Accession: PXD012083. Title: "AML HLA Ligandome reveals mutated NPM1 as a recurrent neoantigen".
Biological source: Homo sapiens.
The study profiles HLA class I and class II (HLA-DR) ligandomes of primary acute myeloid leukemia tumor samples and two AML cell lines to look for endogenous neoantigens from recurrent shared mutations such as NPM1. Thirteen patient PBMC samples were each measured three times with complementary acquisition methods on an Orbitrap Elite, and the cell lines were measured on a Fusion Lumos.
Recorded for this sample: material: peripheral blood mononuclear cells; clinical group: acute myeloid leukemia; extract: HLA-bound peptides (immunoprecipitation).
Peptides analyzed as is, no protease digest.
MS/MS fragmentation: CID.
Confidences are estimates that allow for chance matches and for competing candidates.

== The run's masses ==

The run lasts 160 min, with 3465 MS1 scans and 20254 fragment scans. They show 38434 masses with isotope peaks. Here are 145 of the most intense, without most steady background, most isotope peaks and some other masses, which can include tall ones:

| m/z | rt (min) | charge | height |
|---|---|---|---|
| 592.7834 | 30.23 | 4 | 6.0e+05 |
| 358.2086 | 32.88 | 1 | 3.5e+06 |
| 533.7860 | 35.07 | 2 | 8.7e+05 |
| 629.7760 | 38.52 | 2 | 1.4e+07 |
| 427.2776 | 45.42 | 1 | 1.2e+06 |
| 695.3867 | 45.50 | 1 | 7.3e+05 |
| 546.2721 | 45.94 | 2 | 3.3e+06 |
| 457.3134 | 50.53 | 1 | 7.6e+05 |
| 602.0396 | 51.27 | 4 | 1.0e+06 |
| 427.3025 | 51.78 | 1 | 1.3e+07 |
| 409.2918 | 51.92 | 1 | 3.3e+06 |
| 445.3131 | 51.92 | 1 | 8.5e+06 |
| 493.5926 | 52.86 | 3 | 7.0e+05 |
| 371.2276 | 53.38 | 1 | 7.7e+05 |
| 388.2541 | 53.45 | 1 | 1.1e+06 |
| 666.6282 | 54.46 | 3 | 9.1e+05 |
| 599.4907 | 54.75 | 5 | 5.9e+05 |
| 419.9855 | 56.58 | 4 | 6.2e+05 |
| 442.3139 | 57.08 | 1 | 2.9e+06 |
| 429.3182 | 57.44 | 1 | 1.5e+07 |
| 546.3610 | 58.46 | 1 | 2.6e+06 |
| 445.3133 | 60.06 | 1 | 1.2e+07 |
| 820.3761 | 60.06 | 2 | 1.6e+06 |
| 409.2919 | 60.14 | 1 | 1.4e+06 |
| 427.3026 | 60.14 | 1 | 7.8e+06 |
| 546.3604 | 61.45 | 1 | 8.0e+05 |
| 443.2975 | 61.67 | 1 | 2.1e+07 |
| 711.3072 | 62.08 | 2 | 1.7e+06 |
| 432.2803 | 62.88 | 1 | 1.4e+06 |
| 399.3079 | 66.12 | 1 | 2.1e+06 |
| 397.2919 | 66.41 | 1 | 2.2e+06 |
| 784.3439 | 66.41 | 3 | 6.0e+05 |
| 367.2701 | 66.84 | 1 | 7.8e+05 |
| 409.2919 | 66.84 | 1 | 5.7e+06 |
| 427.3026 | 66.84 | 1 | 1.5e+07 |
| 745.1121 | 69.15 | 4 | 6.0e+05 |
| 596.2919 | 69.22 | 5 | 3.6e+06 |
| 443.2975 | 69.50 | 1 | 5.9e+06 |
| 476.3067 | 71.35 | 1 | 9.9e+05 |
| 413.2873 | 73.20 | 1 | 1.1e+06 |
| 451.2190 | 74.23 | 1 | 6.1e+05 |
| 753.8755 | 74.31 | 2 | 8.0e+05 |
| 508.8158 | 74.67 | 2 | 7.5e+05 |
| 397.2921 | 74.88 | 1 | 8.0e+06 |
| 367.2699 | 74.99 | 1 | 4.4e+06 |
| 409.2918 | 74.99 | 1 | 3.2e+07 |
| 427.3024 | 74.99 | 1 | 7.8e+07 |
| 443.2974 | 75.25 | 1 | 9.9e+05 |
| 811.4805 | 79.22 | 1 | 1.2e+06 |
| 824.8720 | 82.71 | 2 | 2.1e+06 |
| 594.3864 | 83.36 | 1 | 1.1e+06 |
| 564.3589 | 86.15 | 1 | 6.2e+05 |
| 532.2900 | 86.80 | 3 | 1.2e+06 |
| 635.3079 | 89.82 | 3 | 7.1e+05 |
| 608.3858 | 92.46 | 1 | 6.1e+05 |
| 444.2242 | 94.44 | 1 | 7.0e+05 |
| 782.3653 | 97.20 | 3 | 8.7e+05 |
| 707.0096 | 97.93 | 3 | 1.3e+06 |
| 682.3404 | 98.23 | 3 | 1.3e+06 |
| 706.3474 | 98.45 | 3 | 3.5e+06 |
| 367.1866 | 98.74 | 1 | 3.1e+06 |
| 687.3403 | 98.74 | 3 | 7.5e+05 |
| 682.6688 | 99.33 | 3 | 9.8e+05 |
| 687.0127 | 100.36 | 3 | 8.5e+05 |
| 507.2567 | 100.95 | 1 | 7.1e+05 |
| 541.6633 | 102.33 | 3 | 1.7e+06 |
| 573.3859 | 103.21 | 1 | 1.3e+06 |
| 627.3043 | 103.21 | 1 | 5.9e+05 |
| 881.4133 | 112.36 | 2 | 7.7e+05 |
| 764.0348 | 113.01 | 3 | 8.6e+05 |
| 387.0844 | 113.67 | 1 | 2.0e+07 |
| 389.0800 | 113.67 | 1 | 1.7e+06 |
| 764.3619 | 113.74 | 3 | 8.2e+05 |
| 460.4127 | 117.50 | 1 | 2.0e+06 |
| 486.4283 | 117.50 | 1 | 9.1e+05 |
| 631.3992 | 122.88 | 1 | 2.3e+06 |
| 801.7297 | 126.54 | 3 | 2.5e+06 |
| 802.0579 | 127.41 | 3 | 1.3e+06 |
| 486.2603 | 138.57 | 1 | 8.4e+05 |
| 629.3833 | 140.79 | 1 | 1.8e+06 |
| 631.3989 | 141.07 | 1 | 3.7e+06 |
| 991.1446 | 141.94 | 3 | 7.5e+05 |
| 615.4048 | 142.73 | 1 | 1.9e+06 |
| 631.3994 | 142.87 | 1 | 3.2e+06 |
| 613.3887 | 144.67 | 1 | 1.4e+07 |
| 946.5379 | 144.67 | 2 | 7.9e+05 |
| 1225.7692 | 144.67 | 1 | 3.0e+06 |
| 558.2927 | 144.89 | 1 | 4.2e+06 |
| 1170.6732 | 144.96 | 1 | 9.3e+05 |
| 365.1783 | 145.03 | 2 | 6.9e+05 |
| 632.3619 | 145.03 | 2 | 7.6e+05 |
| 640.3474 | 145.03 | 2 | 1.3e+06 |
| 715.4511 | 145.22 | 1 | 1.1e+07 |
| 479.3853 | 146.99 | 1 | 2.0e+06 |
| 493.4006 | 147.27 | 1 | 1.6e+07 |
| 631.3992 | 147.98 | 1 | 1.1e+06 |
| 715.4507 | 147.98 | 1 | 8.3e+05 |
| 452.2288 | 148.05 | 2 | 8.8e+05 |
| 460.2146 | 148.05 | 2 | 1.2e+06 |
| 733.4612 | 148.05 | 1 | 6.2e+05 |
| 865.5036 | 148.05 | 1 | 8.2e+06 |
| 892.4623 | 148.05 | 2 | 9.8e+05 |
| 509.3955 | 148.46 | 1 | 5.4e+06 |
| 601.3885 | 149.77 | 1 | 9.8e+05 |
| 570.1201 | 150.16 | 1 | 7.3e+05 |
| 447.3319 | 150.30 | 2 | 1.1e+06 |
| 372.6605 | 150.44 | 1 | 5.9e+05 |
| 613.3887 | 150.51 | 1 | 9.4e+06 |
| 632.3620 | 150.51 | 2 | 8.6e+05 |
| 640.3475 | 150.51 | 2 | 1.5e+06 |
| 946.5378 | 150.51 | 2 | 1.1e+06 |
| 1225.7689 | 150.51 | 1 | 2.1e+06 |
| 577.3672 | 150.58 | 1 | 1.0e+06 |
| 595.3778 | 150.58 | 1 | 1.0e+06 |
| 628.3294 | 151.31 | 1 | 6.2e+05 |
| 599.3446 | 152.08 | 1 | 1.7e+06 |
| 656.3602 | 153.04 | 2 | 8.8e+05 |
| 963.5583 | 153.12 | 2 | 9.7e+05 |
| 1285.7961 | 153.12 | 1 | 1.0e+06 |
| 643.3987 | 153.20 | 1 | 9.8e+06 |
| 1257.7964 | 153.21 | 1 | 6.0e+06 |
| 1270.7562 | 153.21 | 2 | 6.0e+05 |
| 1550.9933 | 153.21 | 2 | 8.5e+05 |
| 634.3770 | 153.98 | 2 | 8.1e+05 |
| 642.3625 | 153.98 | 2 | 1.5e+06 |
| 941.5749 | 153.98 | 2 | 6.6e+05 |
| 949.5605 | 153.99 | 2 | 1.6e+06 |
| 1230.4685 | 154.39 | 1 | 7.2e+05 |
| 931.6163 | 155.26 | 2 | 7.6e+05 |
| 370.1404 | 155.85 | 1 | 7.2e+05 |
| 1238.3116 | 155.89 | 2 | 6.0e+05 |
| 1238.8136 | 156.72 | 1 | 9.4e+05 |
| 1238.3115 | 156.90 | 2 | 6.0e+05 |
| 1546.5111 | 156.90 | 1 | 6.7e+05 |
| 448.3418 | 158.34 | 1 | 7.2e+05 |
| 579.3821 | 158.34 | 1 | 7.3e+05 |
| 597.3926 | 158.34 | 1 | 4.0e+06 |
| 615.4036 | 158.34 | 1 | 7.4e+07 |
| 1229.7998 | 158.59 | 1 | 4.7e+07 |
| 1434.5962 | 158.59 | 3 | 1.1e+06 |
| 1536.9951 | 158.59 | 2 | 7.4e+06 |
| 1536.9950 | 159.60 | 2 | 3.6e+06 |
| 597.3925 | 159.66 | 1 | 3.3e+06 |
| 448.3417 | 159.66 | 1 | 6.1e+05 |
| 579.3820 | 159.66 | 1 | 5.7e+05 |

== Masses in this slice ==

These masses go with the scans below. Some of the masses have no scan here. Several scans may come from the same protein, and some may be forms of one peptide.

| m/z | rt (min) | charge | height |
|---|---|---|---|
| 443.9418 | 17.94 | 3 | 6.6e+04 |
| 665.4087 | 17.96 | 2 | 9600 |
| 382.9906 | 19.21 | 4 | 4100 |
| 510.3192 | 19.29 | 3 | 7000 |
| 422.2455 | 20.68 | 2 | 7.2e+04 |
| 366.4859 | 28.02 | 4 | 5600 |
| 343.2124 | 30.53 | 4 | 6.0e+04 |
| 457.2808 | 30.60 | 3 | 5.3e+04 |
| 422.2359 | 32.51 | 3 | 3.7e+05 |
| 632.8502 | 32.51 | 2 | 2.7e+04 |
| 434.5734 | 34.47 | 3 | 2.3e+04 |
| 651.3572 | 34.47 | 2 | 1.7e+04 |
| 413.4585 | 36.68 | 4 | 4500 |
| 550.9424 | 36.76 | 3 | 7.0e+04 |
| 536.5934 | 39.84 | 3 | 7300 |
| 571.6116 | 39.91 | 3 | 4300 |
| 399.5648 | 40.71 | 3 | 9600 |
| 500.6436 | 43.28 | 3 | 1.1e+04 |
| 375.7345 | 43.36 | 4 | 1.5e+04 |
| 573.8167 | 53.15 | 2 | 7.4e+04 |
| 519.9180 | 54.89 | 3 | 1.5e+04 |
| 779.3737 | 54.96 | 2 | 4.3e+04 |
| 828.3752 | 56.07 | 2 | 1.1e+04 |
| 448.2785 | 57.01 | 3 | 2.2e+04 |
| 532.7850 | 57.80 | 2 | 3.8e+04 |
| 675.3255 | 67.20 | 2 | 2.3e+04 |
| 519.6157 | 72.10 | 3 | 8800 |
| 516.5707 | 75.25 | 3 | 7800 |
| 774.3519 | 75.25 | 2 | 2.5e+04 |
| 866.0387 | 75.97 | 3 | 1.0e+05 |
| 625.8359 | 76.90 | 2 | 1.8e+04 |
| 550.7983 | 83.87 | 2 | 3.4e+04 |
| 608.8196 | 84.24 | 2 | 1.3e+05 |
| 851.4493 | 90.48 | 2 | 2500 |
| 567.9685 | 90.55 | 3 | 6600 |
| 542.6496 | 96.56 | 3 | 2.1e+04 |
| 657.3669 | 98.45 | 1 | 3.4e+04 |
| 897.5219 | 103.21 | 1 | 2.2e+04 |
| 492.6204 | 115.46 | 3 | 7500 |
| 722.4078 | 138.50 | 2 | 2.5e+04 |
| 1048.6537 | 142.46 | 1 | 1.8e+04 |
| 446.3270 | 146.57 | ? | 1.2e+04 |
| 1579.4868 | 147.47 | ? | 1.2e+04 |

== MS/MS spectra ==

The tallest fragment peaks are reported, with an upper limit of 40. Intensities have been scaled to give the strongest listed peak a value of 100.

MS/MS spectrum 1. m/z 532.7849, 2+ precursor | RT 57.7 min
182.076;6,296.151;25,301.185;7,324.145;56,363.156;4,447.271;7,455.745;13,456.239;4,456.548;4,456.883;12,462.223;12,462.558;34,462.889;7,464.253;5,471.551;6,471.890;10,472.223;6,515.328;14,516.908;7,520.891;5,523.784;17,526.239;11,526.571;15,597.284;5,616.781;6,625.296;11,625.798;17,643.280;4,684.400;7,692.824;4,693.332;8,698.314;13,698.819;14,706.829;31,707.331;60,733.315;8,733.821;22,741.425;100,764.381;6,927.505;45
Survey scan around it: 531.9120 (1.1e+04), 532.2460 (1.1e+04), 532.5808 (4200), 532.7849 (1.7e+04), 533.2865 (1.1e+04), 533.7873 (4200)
Annotation:
a2: 296.15
y3: 301.19
b2: 324.15
b3-H2O: 363.16
y9-NH3²⁺: 455.75
y9²⁺: 464.25
precursor-H2O²⁺: 523.78
y7: 684.40
y8: 741.43
b7: 764.38
y9: 927.51
Rank 1: HWGGNVLGPK
Est. probability: 90%
From: Large ribosomal subunit protein eL8 (RPL7A, P62424)

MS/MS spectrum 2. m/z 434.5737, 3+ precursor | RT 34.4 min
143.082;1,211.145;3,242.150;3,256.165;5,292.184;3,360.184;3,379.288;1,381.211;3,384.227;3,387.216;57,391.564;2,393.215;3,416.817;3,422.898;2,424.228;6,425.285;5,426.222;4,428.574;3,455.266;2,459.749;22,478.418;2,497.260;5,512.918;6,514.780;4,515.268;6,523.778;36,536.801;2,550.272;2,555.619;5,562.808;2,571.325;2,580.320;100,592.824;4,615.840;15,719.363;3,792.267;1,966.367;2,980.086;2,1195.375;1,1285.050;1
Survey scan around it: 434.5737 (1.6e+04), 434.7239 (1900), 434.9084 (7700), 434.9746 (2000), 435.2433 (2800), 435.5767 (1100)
Annotation:
b2: 143.08
y3-H2O: 242.15
b3: 256.17
b6²⁺: 292.18
y7²⁺: 360.18
b4: 384.23
y11³⁺: 387.22
b8²⁺: 393.22
y8²⁺: 424.23
precursor-H2O³⁺: 428.57
b5: 455.27
y9²⁺: 459.75
y10-H2O²⁺: 514.78
y10-NH3²⁺: 515.27
y10²⁺: 523.78
y11-H2O²⁺: 571.33
y11²⁺: 580.32
b12²⁺: 592.82
y12²⁺: 615.84
y7: 719.36
Rank 1: AALQAKSDEKAAV
Est. probability: 99%
From: Large ribosomal subunit protein uL4 (RPL4, P36578)

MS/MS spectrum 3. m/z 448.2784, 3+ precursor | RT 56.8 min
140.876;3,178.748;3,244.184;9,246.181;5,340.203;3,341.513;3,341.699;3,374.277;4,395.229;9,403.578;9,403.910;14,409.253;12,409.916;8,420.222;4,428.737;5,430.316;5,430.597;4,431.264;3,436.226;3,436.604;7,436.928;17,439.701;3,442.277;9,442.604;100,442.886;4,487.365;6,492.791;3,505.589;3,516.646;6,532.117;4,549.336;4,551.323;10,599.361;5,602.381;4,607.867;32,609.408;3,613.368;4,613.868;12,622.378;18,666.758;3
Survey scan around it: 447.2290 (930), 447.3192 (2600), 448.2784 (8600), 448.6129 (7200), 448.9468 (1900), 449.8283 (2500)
Annotation:
y4²⁺: 244.18
y2: 246.18
y3: 374.28
b7-NH3²⁺: 420.22
b7²⁺: 428.74
precursor-H2O³⁺: 442.28
precursor-NH3³⁺: 442.60
y4: 487.37
y9²⁺: 551.32
y10-NH3²⁺: 599.36
y5: 602.38
y10²⁺: 607.87
b10²⁺: 613.37
Rank 1: KLKAWNDIKKV
Est. probability: 99%
From: Large ribosomal subunit protein uL4 (RPL4, P36578)

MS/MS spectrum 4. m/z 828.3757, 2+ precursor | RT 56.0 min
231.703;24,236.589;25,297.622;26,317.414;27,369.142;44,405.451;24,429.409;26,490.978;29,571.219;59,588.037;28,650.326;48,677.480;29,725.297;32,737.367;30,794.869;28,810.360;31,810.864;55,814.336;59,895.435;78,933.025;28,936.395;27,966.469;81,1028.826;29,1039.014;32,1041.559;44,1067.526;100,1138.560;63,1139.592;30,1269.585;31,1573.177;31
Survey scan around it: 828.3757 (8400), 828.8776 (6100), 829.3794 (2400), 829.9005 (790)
Annotation:
b3-H2O: 369.14
b5-H2O: 571.22
y6: 650.33
y7: 737.37
b8-H2O: 814.34
y9: 895.44
y10: 966.47
y11: 1067.53
y12: 1138.56
y13: 1269.59
Rank 1: EQEMATAASSSSLEKS
Est. probability: 90%
From: Actin, cytoplasmic 2 (ACTG1, P63261) (or a close relative)

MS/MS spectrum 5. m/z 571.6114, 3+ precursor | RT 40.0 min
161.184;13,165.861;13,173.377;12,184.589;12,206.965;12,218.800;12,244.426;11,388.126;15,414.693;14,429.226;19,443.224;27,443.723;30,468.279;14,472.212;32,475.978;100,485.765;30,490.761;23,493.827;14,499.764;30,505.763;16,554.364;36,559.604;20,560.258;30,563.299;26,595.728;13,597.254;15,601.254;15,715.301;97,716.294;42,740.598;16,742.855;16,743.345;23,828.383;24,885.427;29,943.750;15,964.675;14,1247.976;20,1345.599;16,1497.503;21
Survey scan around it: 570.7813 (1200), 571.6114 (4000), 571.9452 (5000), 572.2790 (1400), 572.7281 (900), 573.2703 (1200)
Annotation:
y7²⁺: 414.69
b8²⁺: 443.22
b8²⁺+i: 443.72
y4: 472.21
b9-H2O²⁺: 490.76
b9²⁺: 499.76
y5: 601.25
y6: 715.30
y13²⁺: 742.86
y7: 828.38
b8: 885.43
Rank 1: VETRDGQVINETSQH
Est. probability: 90%
From: Vimentin (VIM, P08670)

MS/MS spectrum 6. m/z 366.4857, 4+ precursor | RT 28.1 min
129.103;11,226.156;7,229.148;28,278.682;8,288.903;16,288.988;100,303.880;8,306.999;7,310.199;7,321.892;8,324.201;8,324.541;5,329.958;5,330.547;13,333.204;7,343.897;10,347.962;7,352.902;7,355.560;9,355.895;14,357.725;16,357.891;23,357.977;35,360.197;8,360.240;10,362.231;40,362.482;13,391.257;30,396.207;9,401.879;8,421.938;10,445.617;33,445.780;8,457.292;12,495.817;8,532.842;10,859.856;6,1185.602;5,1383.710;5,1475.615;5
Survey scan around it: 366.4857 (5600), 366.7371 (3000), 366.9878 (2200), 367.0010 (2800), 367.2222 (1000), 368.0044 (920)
Annotation:
y4²⁺: 229.15
y5²⁺: 278.68
b7-NH3²⁺: 333.20
y10³⁺: 355.56
y3: 360.24
precursor-NH3⁴⁺: 362.23
precursor-NH3⁴⁺+i: 362.48
y7²⁺: 391.26
y12³⁺: 421.94
y13³⁺: 445.62
b9-NH3²⁺: 445.78
y4: 457.29
y10²⁺: 532.84
Rank 1: KAAKPSVPKVPKGR
Est. probability: 99%
From: Histone H1.10 (H1-10, Q92522)

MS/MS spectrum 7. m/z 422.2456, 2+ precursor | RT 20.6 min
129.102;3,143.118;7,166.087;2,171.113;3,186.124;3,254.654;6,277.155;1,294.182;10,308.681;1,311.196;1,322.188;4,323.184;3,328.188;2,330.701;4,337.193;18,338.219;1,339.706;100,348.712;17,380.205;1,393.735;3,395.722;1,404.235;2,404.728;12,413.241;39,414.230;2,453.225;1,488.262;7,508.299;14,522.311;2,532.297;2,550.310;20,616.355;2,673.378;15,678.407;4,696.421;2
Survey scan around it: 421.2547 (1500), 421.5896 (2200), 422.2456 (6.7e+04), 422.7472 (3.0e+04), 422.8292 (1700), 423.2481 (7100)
Annotation:
a2: 143.12
y1: 166.09
b2: 171.11
GK internal: 186.12
y2-NH3: 277.16
y2: 294.18
y5²⁺: 308.68
KGH internal: 323.18
b7-H2O²⁺: 330.70
y6²⁺: 337.19
b4-H2O: 338.22
b7²⁺: 339.71
GKGH internal: 380.21
y7²⁺: 393.74
precursor-H2O²⁺: 413.24
y4: 488.26
a6: 522.31
b6-H2O: 532.30
b6: 550.31
y5: 616.36
y6: 673.38
b7: 678.41
Rank 1: GLGKGHKF
Est. probability: 99%
From: Large ribosomal subunit protein eL15 (RPL15, P61313)

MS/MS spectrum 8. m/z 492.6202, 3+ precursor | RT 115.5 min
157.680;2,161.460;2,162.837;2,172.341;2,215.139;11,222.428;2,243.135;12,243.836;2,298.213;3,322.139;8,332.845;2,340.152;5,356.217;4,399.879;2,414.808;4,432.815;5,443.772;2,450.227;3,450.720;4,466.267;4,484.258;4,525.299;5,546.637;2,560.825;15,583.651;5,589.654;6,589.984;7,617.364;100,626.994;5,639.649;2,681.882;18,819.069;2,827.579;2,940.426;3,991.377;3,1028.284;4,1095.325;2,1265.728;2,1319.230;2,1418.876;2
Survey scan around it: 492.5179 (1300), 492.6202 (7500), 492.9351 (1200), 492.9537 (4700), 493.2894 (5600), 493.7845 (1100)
Annotation:
a2: 215.14
b2: 243.14
b3: 356.22
y8²⁺: 443.77
y9²⁺: 525.30
y10²⁺: 560.83
y11²⁺: 617.36
y12²⁺: 681.88
Rank 1: IELAYEQVAKALK
Est. probability: 90%
From: Chloride intracellular channel protein 1 (CLIC1, O00299)

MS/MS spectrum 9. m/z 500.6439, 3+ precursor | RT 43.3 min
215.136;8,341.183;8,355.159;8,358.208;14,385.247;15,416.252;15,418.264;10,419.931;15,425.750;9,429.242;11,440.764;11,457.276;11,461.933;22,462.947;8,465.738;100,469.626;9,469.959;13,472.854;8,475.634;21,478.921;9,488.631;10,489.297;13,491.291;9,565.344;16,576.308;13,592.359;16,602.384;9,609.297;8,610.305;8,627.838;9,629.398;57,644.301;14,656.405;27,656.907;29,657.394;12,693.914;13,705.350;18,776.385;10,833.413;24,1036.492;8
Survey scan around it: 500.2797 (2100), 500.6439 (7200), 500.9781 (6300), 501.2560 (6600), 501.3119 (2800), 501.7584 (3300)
Annotation:
a2: 215.14
b7²⁺: 385.25
y4: 418.26
y12³⁺: 419.93
b8-H2O²⁺: 440.76
y9-NH3²⁺: 457.28
y13³⁺: 462.95
y5: 489.30
y11²⁺: 565.34
b11²⁺: 592.36
y6: 602.38
y12²⁺: 629.40
b12²⁺: 656.41
b12²⁺+i: 656.91
y13²⁺: 693.91
Rank 1: LEKAKAKELATKLG
Est. probability: 99%
From: Large ribosomal subunit protein eL8 (RPL7A, P62424)

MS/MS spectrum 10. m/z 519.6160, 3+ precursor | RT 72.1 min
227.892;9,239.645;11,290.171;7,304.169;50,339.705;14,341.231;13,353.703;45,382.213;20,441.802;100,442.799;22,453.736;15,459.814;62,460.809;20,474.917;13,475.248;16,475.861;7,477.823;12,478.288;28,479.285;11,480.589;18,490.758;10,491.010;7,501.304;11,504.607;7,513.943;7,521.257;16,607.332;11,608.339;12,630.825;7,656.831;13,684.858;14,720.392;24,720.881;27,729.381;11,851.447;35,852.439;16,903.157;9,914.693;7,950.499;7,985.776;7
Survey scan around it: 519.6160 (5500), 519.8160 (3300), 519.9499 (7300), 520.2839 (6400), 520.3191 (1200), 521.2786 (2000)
Annotation:
b4²⁺: 239.65
b5²⁺: 304.17
b3: 341.23
b6²⁺: 353.70
b7²⁺: 382.21
b8²⁺: 475.25
b4: 478.29
precursor-NH3³⁺: 513.94
b5: 607.33
y5: 608.34
b11²⁺: 684.86
b12²⁺: 720.39
y7: 851.45
y8: 950.50
Rank 1: RLAHEVGWKYQAV
Est. probability: 99%
From: Large ribosomal subunit protein uL13 (RPL13A, P40429)

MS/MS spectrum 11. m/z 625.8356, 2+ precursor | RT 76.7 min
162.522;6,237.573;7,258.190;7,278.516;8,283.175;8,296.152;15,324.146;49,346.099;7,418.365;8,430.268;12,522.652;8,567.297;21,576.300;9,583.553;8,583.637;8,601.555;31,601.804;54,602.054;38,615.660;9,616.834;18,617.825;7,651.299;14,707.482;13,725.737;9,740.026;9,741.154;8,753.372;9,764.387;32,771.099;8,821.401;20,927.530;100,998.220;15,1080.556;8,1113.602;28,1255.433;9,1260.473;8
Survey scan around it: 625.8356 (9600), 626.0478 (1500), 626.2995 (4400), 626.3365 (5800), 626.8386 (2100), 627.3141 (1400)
Relative to scan 1, this peptide measures about 186.10 Da heavier. Shared peaks include scan 1's b2 and b7. Shifted by that mass: scan 1's y8 to 927.53 (y10 here), y9 to 1113.60 (y11 here).
Annotation:
GPK internal: 283.18
a2: 296.15
b2: 324.15
y4: 430.27
b11²⁺: 567.30
precursor-H2O²⁺: 616.83
b6: 651.30
b7: 764.39
b8: 821.40
y10: 927.53
y11: 1113.60
Rank 1: HWGGNVLGPKSV
Est. probability: 99%
From: Large ribosomal subunit protein eL8 (RPL7A, P62424)

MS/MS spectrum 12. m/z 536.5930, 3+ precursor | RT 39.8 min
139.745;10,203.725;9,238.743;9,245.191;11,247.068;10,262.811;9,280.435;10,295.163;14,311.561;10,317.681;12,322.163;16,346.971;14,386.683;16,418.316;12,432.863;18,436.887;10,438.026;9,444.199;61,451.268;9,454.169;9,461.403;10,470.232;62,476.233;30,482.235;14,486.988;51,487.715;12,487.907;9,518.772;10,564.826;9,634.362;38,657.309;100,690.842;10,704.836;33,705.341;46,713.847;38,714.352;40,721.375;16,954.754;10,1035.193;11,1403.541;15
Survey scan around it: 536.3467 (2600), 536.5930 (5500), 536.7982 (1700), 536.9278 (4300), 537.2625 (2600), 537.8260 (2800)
Annotation:
y2: 295.16
y5²⁺: 317.68
b5²⁺: 322.16
b6²⁺: 386.68
b7²⁺: 444.20
b8²⁺: 487.72
y5: 634.36
b11²⁺: 657.31
b12-H2O²⁺: 704.84
b12-NH3²⁺: 705.34
b12²⁺: 713.85
b12²⁺+i: 714.35
y6: 721.38
Rank 1: KRNEDEDSPNKLY
Est. probability: 99%
From: Large ribosomal subunit protein eL31 (RPL31, P62899)

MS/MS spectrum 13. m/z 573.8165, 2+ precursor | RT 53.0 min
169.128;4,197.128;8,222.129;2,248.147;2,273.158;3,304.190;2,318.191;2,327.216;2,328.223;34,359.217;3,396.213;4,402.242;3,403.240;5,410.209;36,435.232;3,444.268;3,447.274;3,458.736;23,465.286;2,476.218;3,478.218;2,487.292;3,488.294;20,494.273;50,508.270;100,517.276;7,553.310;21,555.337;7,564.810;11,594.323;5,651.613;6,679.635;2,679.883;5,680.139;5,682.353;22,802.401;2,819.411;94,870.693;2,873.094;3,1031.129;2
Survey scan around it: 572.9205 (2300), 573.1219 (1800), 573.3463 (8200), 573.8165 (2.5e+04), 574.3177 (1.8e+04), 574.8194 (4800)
Annotation:
PV internal: 197.13
b3: 327.22
y3: 328.22
b7²⁺: 410.21
y4-H2O: 447.27
b8²⁺: 458.74
y4: 465.29
b9²⁺: 508.27
b5: 553.31
precursor-H2O²⁺: 564.81
y5: 594.32
b6: 682.35
b7: 819.41
Rank 1: RVAPEEHPVL
Est. probability: 99%
From: Actin, cytoplasmic 2 (ACTG1, P63261) (or a close relative)

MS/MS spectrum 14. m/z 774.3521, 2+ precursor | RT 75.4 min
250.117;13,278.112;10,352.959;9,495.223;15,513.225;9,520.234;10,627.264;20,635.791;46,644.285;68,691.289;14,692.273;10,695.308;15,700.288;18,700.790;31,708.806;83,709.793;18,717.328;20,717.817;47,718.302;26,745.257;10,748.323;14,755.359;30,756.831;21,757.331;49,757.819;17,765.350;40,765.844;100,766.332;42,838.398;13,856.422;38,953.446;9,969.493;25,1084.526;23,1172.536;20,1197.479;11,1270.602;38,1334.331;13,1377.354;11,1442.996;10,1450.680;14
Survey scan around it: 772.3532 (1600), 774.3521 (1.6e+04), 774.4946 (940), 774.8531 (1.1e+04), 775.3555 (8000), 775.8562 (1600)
Annotation:
a2: 250.12
b2: 278.11
y4-H2O: 495.22
y4: 513.23
y5: 627.26
y11²⁺: 635.79
b11²⁺: 644.29
b12-NH3²⁺: 700.29
b12-NH3²⁺+i: 700.79
b12²⁺: 708.81
y12²⁺: 717.33
y6: 755.36
precursor-H2O²⁺: 765.35
precursor-NH3²⁺: 765.84
y7-H2O: 838.40
y7: 856.42
y8: 969.49
y9: 1084.53
b10: 1172.54
y11: 1270.60
Rank 1: NYGEDLTKNHDEL
Est. probability: 99%
From: Reticulocalbin-1 (RCN1, Q15293)

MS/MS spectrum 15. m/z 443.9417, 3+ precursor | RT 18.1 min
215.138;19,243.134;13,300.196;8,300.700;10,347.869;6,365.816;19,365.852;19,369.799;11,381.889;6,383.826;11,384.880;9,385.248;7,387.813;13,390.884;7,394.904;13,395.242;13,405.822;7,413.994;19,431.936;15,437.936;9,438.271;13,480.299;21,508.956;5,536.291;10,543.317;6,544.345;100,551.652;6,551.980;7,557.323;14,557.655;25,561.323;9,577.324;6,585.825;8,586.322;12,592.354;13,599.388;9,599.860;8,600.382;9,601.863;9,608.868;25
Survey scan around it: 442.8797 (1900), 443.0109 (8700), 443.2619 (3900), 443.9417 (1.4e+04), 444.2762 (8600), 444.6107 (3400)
Against scan 9, the neutral mass is about 170.11 Da lighter. Shared peaks include that scan's b7²⁺ and b11²⁺. Shifted by that mass, divided by the ion's charge: scan 9's y11²⁺ to 480.30 (y9²⁺ here), y12²⁺ to 544.35 (y10²⁺ here), y13²⁺ to 608.87 (y11²⁺ here).
Annotation:
a2: 215.14
b2: 243.13
b7²⁺: 385.25
precursor-H2O³⁺: 437.94
precursor-NH3³⁺: 438.27
y9²⁺: 480.30
y5-H2O: 543.32
y10²⁺: 544.35
y5: 561.32
b11²⁺: 592.35
y11-H2O²⁺: 599.86
y11²⁺: 608.87
Rank 1: LEKAKAKELATK
Est. probability: 90%
From: Large ribosomal subunit protein eL8 (RPL7A, P62424)

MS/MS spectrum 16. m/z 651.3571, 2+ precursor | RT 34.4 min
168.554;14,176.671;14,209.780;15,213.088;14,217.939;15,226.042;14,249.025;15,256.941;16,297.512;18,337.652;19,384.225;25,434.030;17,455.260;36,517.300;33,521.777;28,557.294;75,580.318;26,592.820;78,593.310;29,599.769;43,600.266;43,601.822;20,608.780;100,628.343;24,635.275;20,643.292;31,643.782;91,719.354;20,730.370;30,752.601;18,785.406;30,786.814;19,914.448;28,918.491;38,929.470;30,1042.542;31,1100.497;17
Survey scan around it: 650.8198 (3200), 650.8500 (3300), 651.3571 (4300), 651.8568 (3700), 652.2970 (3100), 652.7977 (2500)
Same neutral mass as scan 2, at another charge and at about the same time. Shared peaks include that scan's b4, b5, b12²⁺, y7 and y11²⁺.
Annotation:
b4: 384.23
b5: 455.26
y5: 517.30
b10²⁺: 521.78
b11²⁺: 557.29
y11²⁺: 580.32
b12²⁺: 592.82
y7: 719.35
b8: 785.41
b9: 914.45
y9: 918.49
b10: 1042.54
Rank 1: AALQAKSDEKAAV
Est. probability: 99%
From: Large ribosomal subunit protein uL4 (RPL4, P36578)

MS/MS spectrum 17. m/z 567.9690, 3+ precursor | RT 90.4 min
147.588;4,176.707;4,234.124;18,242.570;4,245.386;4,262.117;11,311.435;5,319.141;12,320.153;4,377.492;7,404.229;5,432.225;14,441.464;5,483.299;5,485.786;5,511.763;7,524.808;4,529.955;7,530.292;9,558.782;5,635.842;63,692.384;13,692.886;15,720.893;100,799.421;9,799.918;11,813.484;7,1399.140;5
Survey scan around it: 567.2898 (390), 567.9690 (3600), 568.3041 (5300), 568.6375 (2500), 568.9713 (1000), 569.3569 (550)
Annotation:
a2: 234.12
b2: 262.12
b3: 319.14
a4: 404.23
b4: 432.23
y8²⁺: 485.79
y14³⁺: 529.96
y14³⁺+i: 530.29
y11²⁺: 635.84
y12²⁺: 692.38
y12²⁺+i: 692.89
y13²⁺: 720.89
Rank 1: NFGIGQDIQPKRDLT
Est. probability: 90%
From: Large ribosomal subunit protein eL8 (RPL7A, P62424)

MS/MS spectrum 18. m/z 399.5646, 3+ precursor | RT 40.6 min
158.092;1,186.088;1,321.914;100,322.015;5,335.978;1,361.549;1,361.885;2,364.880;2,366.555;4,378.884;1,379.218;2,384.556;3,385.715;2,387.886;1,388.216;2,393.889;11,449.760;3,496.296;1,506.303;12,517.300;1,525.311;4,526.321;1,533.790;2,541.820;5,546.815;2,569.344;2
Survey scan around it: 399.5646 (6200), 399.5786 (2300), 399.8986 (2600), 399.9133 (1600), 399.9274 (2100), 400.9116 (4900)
Annotation:
a2: 158.09
b2: 186.09
y9³⁺: 361.55
y9³⁺+i: 361.89
y6²⁺: 385.72
precursor-NH3³⁺: 393.89
y7²⁺: 449.76
y8²⁺: 506.30
y9²⁺: 541.82
Rank 1: NAIKKYQKGF
Est. probability: 90%
From: Probable rRNA-processing protein EBP2 (EBNA1BP2, Q99848)

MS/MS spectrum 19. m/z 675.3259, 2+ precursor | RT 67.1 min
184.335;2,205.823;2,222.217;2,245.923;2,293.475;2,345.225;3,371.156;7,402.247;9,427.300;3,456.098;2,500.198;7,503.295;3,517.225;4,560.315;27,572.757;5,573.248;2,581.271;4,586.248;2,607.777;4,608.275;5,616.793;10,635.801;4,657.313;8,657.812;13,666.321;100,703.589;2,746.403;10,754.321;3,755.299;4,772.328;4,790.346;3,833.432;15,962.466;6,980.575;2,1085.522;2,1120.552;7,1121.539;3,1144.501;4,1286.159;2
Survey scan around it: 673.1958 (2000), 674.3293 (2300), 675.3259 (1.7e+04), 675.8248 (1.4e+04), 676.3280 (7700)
Annotation:
y3: 345.23
b4-NH3: 371.16
y4: 402.25
b5-NH3: 500.20
y5: 503.30
b5: 517.23
y6: 560.32
b11-NH3²⁺: 572.76
b11²⁺: 581.27
b6-H2O: 586.25
b12-H2O²⁺: 607.78
b12-NH3²⁺: 608.28
b12²⁺: 616.79
precursor-H2O²⁺: 666.32
y7: 746.40
b7-H2O: 772.33
b7: 790.35
y8: 833.43
y9: 962.47
y11: 1120.55
b11-NH3: 1144.50
Rank 1: QTSAESWGTGRAV
Est. probability: 99%
From: Large ribosomal subunit protein uL4 (RPL4, P36578)

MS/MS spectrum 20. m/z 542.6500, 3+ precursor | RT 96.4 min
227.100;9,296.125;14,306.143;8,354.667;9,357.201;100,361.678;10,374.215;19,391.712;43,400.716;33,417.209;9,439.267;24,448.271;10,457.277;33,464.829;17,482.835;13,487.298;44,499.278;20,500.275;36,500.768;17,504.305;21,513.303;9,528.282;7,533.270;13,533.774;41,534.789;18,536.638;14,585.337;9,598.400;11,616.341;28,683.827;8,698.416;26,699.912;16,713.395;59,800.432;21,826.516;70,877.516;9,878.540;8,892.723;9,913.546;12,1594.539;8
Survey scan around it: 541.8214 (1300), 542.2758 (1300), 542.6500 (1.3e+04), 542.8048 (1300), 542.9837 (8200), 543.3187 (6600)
Annotation:
y6²⁺: 357.20
y3: 374.22
y7-H2O²⁺: 391.71
y7²⁺: 400.72
b8-H2O²⁺: 448.27
b8²⁺: 457.28
y4: 487.30
y13³⁺: 504.31
b5: 585.34
y5: 616.34
b6: 698.42
y6: 713.40
y7: 800.43
b7: 826.52
b8: 913.55
Rank 1: DLSRILKSPEIQRA
Est. probability: 99%
From: Large ribosomal subunit protein uL4 (RPL4, P36578)

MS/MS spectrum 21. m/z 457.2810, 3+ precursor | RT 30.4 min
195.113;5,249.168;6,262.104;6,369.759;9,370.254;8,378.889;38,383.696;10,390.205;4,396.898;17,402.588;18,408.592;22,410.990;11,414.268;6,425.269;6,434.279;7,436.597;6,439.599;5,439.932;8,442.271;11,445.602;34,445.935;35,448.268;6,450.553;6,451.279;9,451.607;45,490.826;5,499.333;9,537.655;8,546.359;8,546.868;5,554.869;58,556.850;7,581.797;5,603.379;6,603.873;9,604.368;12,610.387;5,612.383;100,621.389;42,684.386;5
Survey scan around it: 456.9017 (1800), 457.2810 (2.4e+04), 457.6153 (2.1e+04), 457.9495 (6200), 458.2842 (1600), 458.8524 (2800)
Annotation:
b4²⁺: 249.17
y2: 262.10
b6²⁺: 369.76
b7²⁺: 434.28
precursor-H2O³⁺: 451.28
precursor-NH3³⁺: 451.61
b8²⁺: 490.83
b9-NH3²⁺: 546.36
b9²⁺: 554.87
b10-H2O²⁺: 603.38
b10-NH3²⁺: 603.87
b10²⁺: 612.38
Rank 1: AIRRLKELKDQ
Est. probability: 98%
From: Large ribosomal subunit protein eL43 (RPL37A, P61513) (or a close relative)

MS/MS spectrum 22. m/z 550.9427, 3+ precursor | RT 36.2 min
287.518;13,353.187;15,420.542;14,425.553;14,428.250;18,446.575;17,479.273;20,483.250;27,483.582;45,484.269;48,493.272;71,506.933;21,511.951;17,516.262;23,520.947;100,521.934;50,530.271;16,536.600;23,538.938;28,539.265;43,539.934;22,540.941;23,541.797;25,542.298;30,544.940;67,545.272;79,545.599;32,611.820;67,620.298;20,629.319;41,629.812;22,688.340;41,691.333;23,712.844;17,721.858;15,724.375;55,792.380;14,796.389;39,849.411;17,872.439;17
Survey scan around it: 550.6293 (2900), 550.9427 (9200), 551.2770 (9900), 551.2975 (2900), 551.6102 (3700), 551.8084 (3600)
Annotation:
b6²⁺: 353.19
b10²⁺: 516.26
precursor-H2O³⁺: 544.94
precursor-NH3³⁺: 545.27
y6: 620.30
b12-NH3²⁺: 629.32
b6-NH3: 688.34
y7: 691.33
y8: 792.38
y9: 849.41
Rank 1: RRMFGGPGTASRPSSS
Est. probability: 90%
From: Vimentin (VIM, P08670)

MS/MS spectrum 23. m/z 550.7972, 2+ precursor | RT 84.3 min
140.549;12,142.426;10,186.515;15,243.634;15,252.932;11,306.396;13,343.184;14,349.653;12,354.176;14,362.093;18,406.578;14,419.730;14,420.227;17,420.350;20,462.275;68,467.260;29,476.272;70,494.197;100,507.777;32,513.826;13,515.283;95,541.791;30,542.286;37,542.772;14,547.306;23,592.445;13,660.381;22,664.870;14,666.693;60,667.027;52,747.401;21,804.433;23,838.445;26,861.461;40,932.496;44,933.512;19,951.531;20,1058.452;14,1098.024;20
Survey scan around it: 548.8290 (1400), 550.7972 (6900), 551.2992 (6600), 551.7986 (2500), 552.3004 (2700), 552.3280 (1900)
Annotation:
b5: 354.18
b10²⁺: 419.73
b11-H2O²⁺: 467.26
b11²⁺: 476.27
y11²⁺: 515.28
precursor-H2O²⁺: 541.79
precursor-NH3²⁺: 542.29
y5: 547.31
y6: 660.38
y8: 804.43
b10: 838.45
y9: 861.46
y10: 932.50
b11-H2O: 933.51
b11: 951.53
Rank 1: APAGGSLGRALM
Est. probability: 99%
From: Large subunit GTPase 1 homolog (LSG1, Q9H089)

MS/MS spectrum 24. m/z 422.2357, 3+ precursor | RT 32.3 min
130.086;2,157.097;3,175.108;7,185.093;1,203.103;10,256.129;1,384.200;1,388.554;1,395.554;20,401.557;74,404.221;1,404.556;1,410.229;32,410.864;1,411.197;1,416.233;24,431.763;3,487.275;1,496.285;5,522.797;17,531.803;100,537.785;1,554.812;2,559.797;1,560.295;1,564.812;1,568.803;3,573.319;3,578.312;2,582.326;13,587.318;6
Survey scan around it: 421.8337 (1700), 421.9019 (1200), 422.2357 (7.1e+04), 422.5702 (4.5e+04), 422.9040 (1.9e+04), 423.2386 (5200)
Annotation:
y1-NH3: 130.09
a2: 175.11
b2-H2O: 185.09
b2: 203.10
b3-H2O: 256.13
y11³⁺: 388.55
precursor-H2O³⁺: 416.23
y8²⁺: 431.76
y9-H2O²⁺: 487.28
y9²⁺: 496.29
y10-H2O²⁺: 522.80
y10²⁺: 531.80
b11²⁺: 559.80
b11²⁺+i: 560.30
y11-H2O²⁺: 573.32
y11²⁺: 582.33
Rank 1: TTAEGMAKKVTK
Est. probability: 90%
From: Histone H1.10 (H1-10, Q92522)

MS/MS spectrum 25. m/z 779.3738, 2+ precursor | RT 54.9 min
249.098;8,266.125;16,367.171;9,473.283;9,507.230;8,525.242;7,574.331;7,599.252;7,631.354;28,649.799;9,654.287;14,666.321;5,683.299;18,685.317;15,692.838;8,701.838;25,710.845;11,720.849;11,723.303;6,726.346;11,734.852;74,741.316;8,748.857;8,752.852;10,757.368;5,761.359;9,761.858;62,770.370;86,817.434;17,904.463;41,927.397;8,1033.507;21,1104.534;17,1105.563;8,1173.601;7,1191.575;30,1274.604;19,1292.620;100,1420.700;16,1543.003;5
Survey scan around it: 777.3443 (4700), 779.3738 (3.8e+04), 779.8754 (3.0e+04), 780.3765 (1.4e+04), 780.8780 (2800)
Annotation:
b2-NH3: 249.10
b2: 266.13
b3: 367.17
y5: 473.28
b5-H2O: 507.23
b5: 525.24
y6: 574.33
y7: 631.35
b12²⁺: 649.80
b6: 654.29
b13²⁺: 685.32
y14-H2O²⁺: 701.84
y14²⁺: 710.85
b7-H2O: 723.30
b14-NH3²⁺: 726.35
b14²⁺: 734.85
b7: 741.32
precursor-H2O²⁺: 770.37
y8: 817.43
y9: 904.46
b8: 927.40
y10: 1033.51
y11: 1104.53
y12: 1191.58
y13-H2O: 1274.60
y13: 1292.62
Rank 1: HQTSAESWGTGRAVA
Est. probability: 99%
From: Large ribosomal subunit protein uL4 (RPL4, P36578)

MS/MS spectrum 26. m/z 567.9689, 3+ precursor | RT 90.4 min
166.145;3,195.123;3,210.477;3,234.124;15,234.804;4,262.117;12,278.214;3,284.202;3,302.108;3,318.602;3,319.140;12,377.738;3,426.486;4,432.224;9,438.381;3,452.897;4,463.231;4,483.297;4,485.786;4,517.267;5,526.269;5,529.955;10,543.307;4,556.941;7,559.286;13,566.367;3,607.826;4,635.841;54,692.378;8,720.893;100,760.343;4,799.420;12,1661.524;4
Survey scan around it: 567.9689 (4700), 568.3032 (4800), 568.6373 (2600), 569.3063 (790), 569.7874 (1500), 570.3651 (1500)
Same precursor as scan 17 and at about the same time. Recurring here: scan 17's b2, b3, b4, y8²⁺, y11²⁺, y12²⁺, y13²⁺ and y14³⁺.
Annotation:
a2: 234.12
b2: 262.12
b3: 319.14
b4: 432.22
y8²⁺: 485.79
y14³⁺: 529.96
y9²⁺: 543.31
y11²⁺: 635.84
y12²⁺: 692.38
y13²⁺: 720.89
Rank 1: NFGIGQDIQPKRDLT
Est. probability: 90%
From: Large ribosomal subunit protein eL8 (RPL7A, P62424)

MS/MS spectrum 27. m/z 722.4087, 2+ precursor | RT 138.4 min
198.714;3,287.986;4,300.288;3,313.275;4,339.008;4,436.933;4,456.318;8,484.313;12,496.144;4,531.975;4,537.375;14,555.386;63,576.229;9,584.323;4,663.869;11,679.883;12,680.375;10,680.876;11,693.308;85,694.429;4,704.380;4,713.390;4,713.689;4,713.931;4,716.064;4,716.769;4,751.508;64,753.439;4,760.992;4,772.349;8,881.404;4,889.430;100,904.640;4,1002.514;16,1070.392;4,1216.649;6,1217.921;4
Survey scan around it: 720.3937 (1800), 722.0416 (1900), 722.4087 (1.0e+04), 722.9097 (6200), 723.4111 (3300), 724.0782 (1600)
Annotation:
KTLL internal: 456.32
b5-H2O: 537.38
b5: 555.39
PSFED internal: 576.23
b12²⁺: 663.87
y6: 693.31
b7: 751.51
y8: 889.43
y9: 1002.51
y11: 1216.65
Rank 1: VKTLLPVPSFEDV
Est. probability: 90%
From: Large ribosomal subunit protein uL16m (MRPL16, Q9NX20)

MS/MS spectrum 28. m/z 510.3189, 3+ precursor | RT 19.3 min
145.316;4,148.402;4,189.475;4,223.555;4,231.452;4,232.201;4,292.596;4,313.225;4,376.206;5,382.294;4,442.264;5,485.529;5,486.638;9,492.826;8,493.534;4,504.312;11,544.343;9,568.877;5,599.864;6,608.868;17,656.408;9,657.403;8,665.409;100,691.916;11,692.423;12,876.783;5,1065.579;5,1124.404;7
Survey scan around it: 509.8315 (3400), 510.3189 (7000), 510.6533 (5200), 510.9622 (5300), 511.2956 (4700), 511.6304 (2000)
Relative to scan 15, the neutral mass is about 199.13 Da heavier. The peaks in common include scan 15's y10²⁺ and y11²⁺. Shifted by that mass, divided by the ion's charge: scan 15's b2 to 442.26 (b4 here), b11²⁺ to 691.92 (b13²⁺ here).
Annotation:
b3: 313.23
b4: 442.26
y13³⁺: 486.64
precursor-H2O³⁺: 504.31
y10²⁺: 544.34
y11-H2O²⁺: 599.86
y11²⁺: 608.87
y12-H2O²⁺: 656.41
y12²⁺: 665.41
b13²⁺: 691.92
b13²⁺+i: 692.42
Rank 1: AKLEKAKAKELATK
Est. probability: 90%
From: Large ribosomal subunit protein eL8 (RPL7A, P62424)

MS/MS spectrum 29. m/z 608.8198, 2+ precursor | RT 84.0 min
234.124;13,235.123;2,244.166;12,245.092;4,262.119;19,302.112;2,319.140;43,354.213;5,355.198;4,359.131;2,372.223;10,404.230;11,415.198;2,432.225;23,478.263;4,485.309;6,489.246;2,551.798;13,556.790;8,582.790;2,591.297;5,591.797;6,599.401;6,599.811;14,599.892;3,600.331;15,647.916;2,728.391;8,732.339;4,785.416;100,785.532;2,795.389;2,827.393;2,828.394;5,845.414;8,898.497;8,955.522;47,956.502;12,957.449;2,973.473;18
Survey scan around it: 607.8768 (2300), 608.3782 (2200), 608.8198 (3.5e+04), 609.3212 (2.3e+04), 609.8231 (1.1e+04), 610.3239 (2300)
Compared with scan 26, the neutral mass is about 485.26 Da lighter. Shared peaks include that scan's b2, b3 and b4. Moved by the same mass, divided by the ion's charge: that scan's y13²⁺ to 478.26 (y9²⁺ here).
Annotation:
a2: 234.12
y2: 244.17
b2-NH3: 245.09
b2: 262.12
b3-NH3: 302.11
b3: 319.14
y3-H2O: 354.21
y3-NH3: 355.20
y3: 372.22
a4: 404.23
b4-NH3: 415.20
b4: 432.23
y9²⁺: 478.26
y4: 485.31
b5: 489.25
y10²⁺: 551.80
precursor-H2O²⁺: 599.81
y5: 600.33
y6: 728.39
b7: 732.34
y7: 785.42
b8-NH3: 828.39
b8: 845.41
y8: 898.50
y9: 955.52
b9: 973.47
Rank 1: NFGIGQDIQPK
Est. probability: 99%
From: Large ribosomal subunit protein eL8 (RPL7A, P62424)

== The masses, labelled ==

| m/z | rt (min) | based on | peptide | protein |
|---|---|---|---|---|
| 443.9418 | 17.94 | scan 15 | LEKAKAKELATK | RPL7A |
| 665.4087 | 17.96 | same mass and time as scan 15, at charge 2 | LEKAKAKELATK | RPL7A |
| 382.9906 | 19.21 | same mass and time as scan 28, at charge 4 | AKLEKAKAKELATK | RPL7A |
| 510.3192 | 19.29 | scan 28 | AKLEKAKAKELATK | RPL7A |
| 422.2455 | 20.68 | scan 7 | GLGKGHKF | RPL15 |
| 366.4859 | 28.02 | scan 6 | KAAKPSVPKVPKGR | H1-10 |
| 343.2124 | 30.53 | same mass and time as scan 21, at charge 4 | AIRRLKELKDQ | RPL37A (or a close relative) |
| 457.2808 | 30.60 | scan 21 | AIRRLKELKDQ | RPL37A (or a close relative) |
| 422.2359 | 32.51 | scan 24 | TTAEGMAKKVTK | H1-10 |
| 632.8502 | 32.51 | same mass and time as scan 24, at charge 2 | TTAEGMAKKVTK | H1-10 |
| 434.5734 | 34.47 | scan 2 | AALQAKSDEKAAV | RPL4 |
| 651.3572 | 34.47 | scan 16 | AALQAKSDEKAAV | RPL4 |
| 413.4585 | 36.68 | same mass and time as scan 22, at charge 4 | RRMFGGPGTASRPSSS | VIM |
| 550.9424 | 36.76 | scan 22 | RRMFGGPGTASRPSSS | VIM |
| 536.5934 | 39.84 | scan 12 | KRNEDEDSPNKLY | RPL31 |
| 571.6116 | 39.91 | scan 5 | VETRDGQVINETSQH | VIM |
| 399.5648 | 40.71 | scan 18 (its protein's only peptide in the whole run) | NAIKKYQKGF | EBNA1BP2 (rests on one peptide) |
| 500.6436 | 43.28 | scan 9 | LEKAKAKELATKLG | RPL7A |
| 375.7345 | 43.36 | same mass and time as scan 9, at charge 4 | LEKAKAKELATKLG | RPL7A |
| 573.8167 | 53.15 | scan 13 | RVAPEEHPVL | ACTG1 (or a close relative) |
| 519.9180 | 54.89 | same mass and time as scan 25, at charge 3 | HQTSAESWGTGRAVA | RPL4 |
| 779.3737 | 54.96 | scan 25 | HQTSAESWGTGRAVA | RPL4 |
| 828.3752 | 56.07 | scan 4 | EQEMATAASSSSLEKS | ACTG1 (or a close relative) |
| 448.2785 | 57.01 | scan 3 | KLKAWNDIKKV | RPL4 |
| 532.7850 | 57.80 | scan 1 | HWGGNVLGPK | RPL7A |
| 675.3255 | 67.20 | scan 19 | QTSAESWGTGRAV | RPL4 |
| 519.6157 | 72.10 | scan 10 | RLAHEVGWKYQAV | RPL13A |
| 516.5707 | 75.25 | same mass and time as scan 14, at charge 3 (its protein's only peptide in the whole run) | NYGEDLTKNHDEL | RCN1 (rests on one peptide) |
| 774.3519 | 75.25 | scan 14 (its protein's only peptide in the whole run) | NYGEDLTKNHDEL | RCN1 (rests on one peptide) |
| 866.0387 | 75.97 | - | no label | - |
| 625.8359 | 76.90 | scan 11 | HWGGNVLGPKSV | RPL7A |
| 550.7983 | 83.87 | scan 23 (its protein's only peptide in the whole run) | APAGGSLGRALM | LSG1 (rests on one peptide) |
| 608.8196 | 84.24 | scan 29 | NFGIGQDIQPK | RPL7A |
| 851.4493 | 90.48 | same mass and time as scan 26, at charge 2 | NFGIGQDIQPKRDLT | RPL7A |
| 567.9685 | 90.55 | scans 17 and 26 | NFGIGQDIQPKRDLT | RPL7A |
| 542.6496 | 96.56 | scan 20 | DLSRILKSPEIQRA | RPL4 |
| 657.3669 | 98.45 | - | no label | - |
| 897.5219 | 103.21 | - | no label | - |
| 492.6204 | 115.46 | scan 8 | IELAYEQVAKALK | CLIC1 |
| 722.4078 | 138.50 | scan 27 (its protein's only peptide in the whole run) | VKTLLPVPSFEDV | MRPL16 (rests on one peptide) |
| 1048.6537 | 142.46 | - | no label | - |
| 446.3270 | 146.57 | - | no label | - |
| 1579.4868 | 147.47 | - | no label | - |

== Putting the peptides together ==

- Scans 1, 9, 11, 15, 17, 26, 28 and 29: 7 peptides of Large ribosomal subunit protein eL8 (RPL7A, P62424). These scans cover residues 38-52, 236-247 and 251-266 of its 266 residues.
- Scans 2, 3, 16, 19, 20 and 25: 5 peptides of Large ribosomal subunit protein uL4 (RPL4, P36578). These scans cover residues 60-74, 173-183, 288-301 and 359-371 of its 427 residues.
- Scans 4 and 13: 2 peptides of Actin, cytoplasmic 2 (ACTG1, P63261). These scans cover residues 95-104 and 224-239 of its 375 residues. Each could also come from a close relative.
- Scans 5 and 22: 2 peptides of Vimentin (VIM, P08670). These scans cover residues 12-27 and 447-461 of its 466 residues.
- Scans 6 and 24: 2 peptides of Histone H1.10 (H1-10, Q92522). These scans cover residues 12-23 and 199-212 of its 213 residues.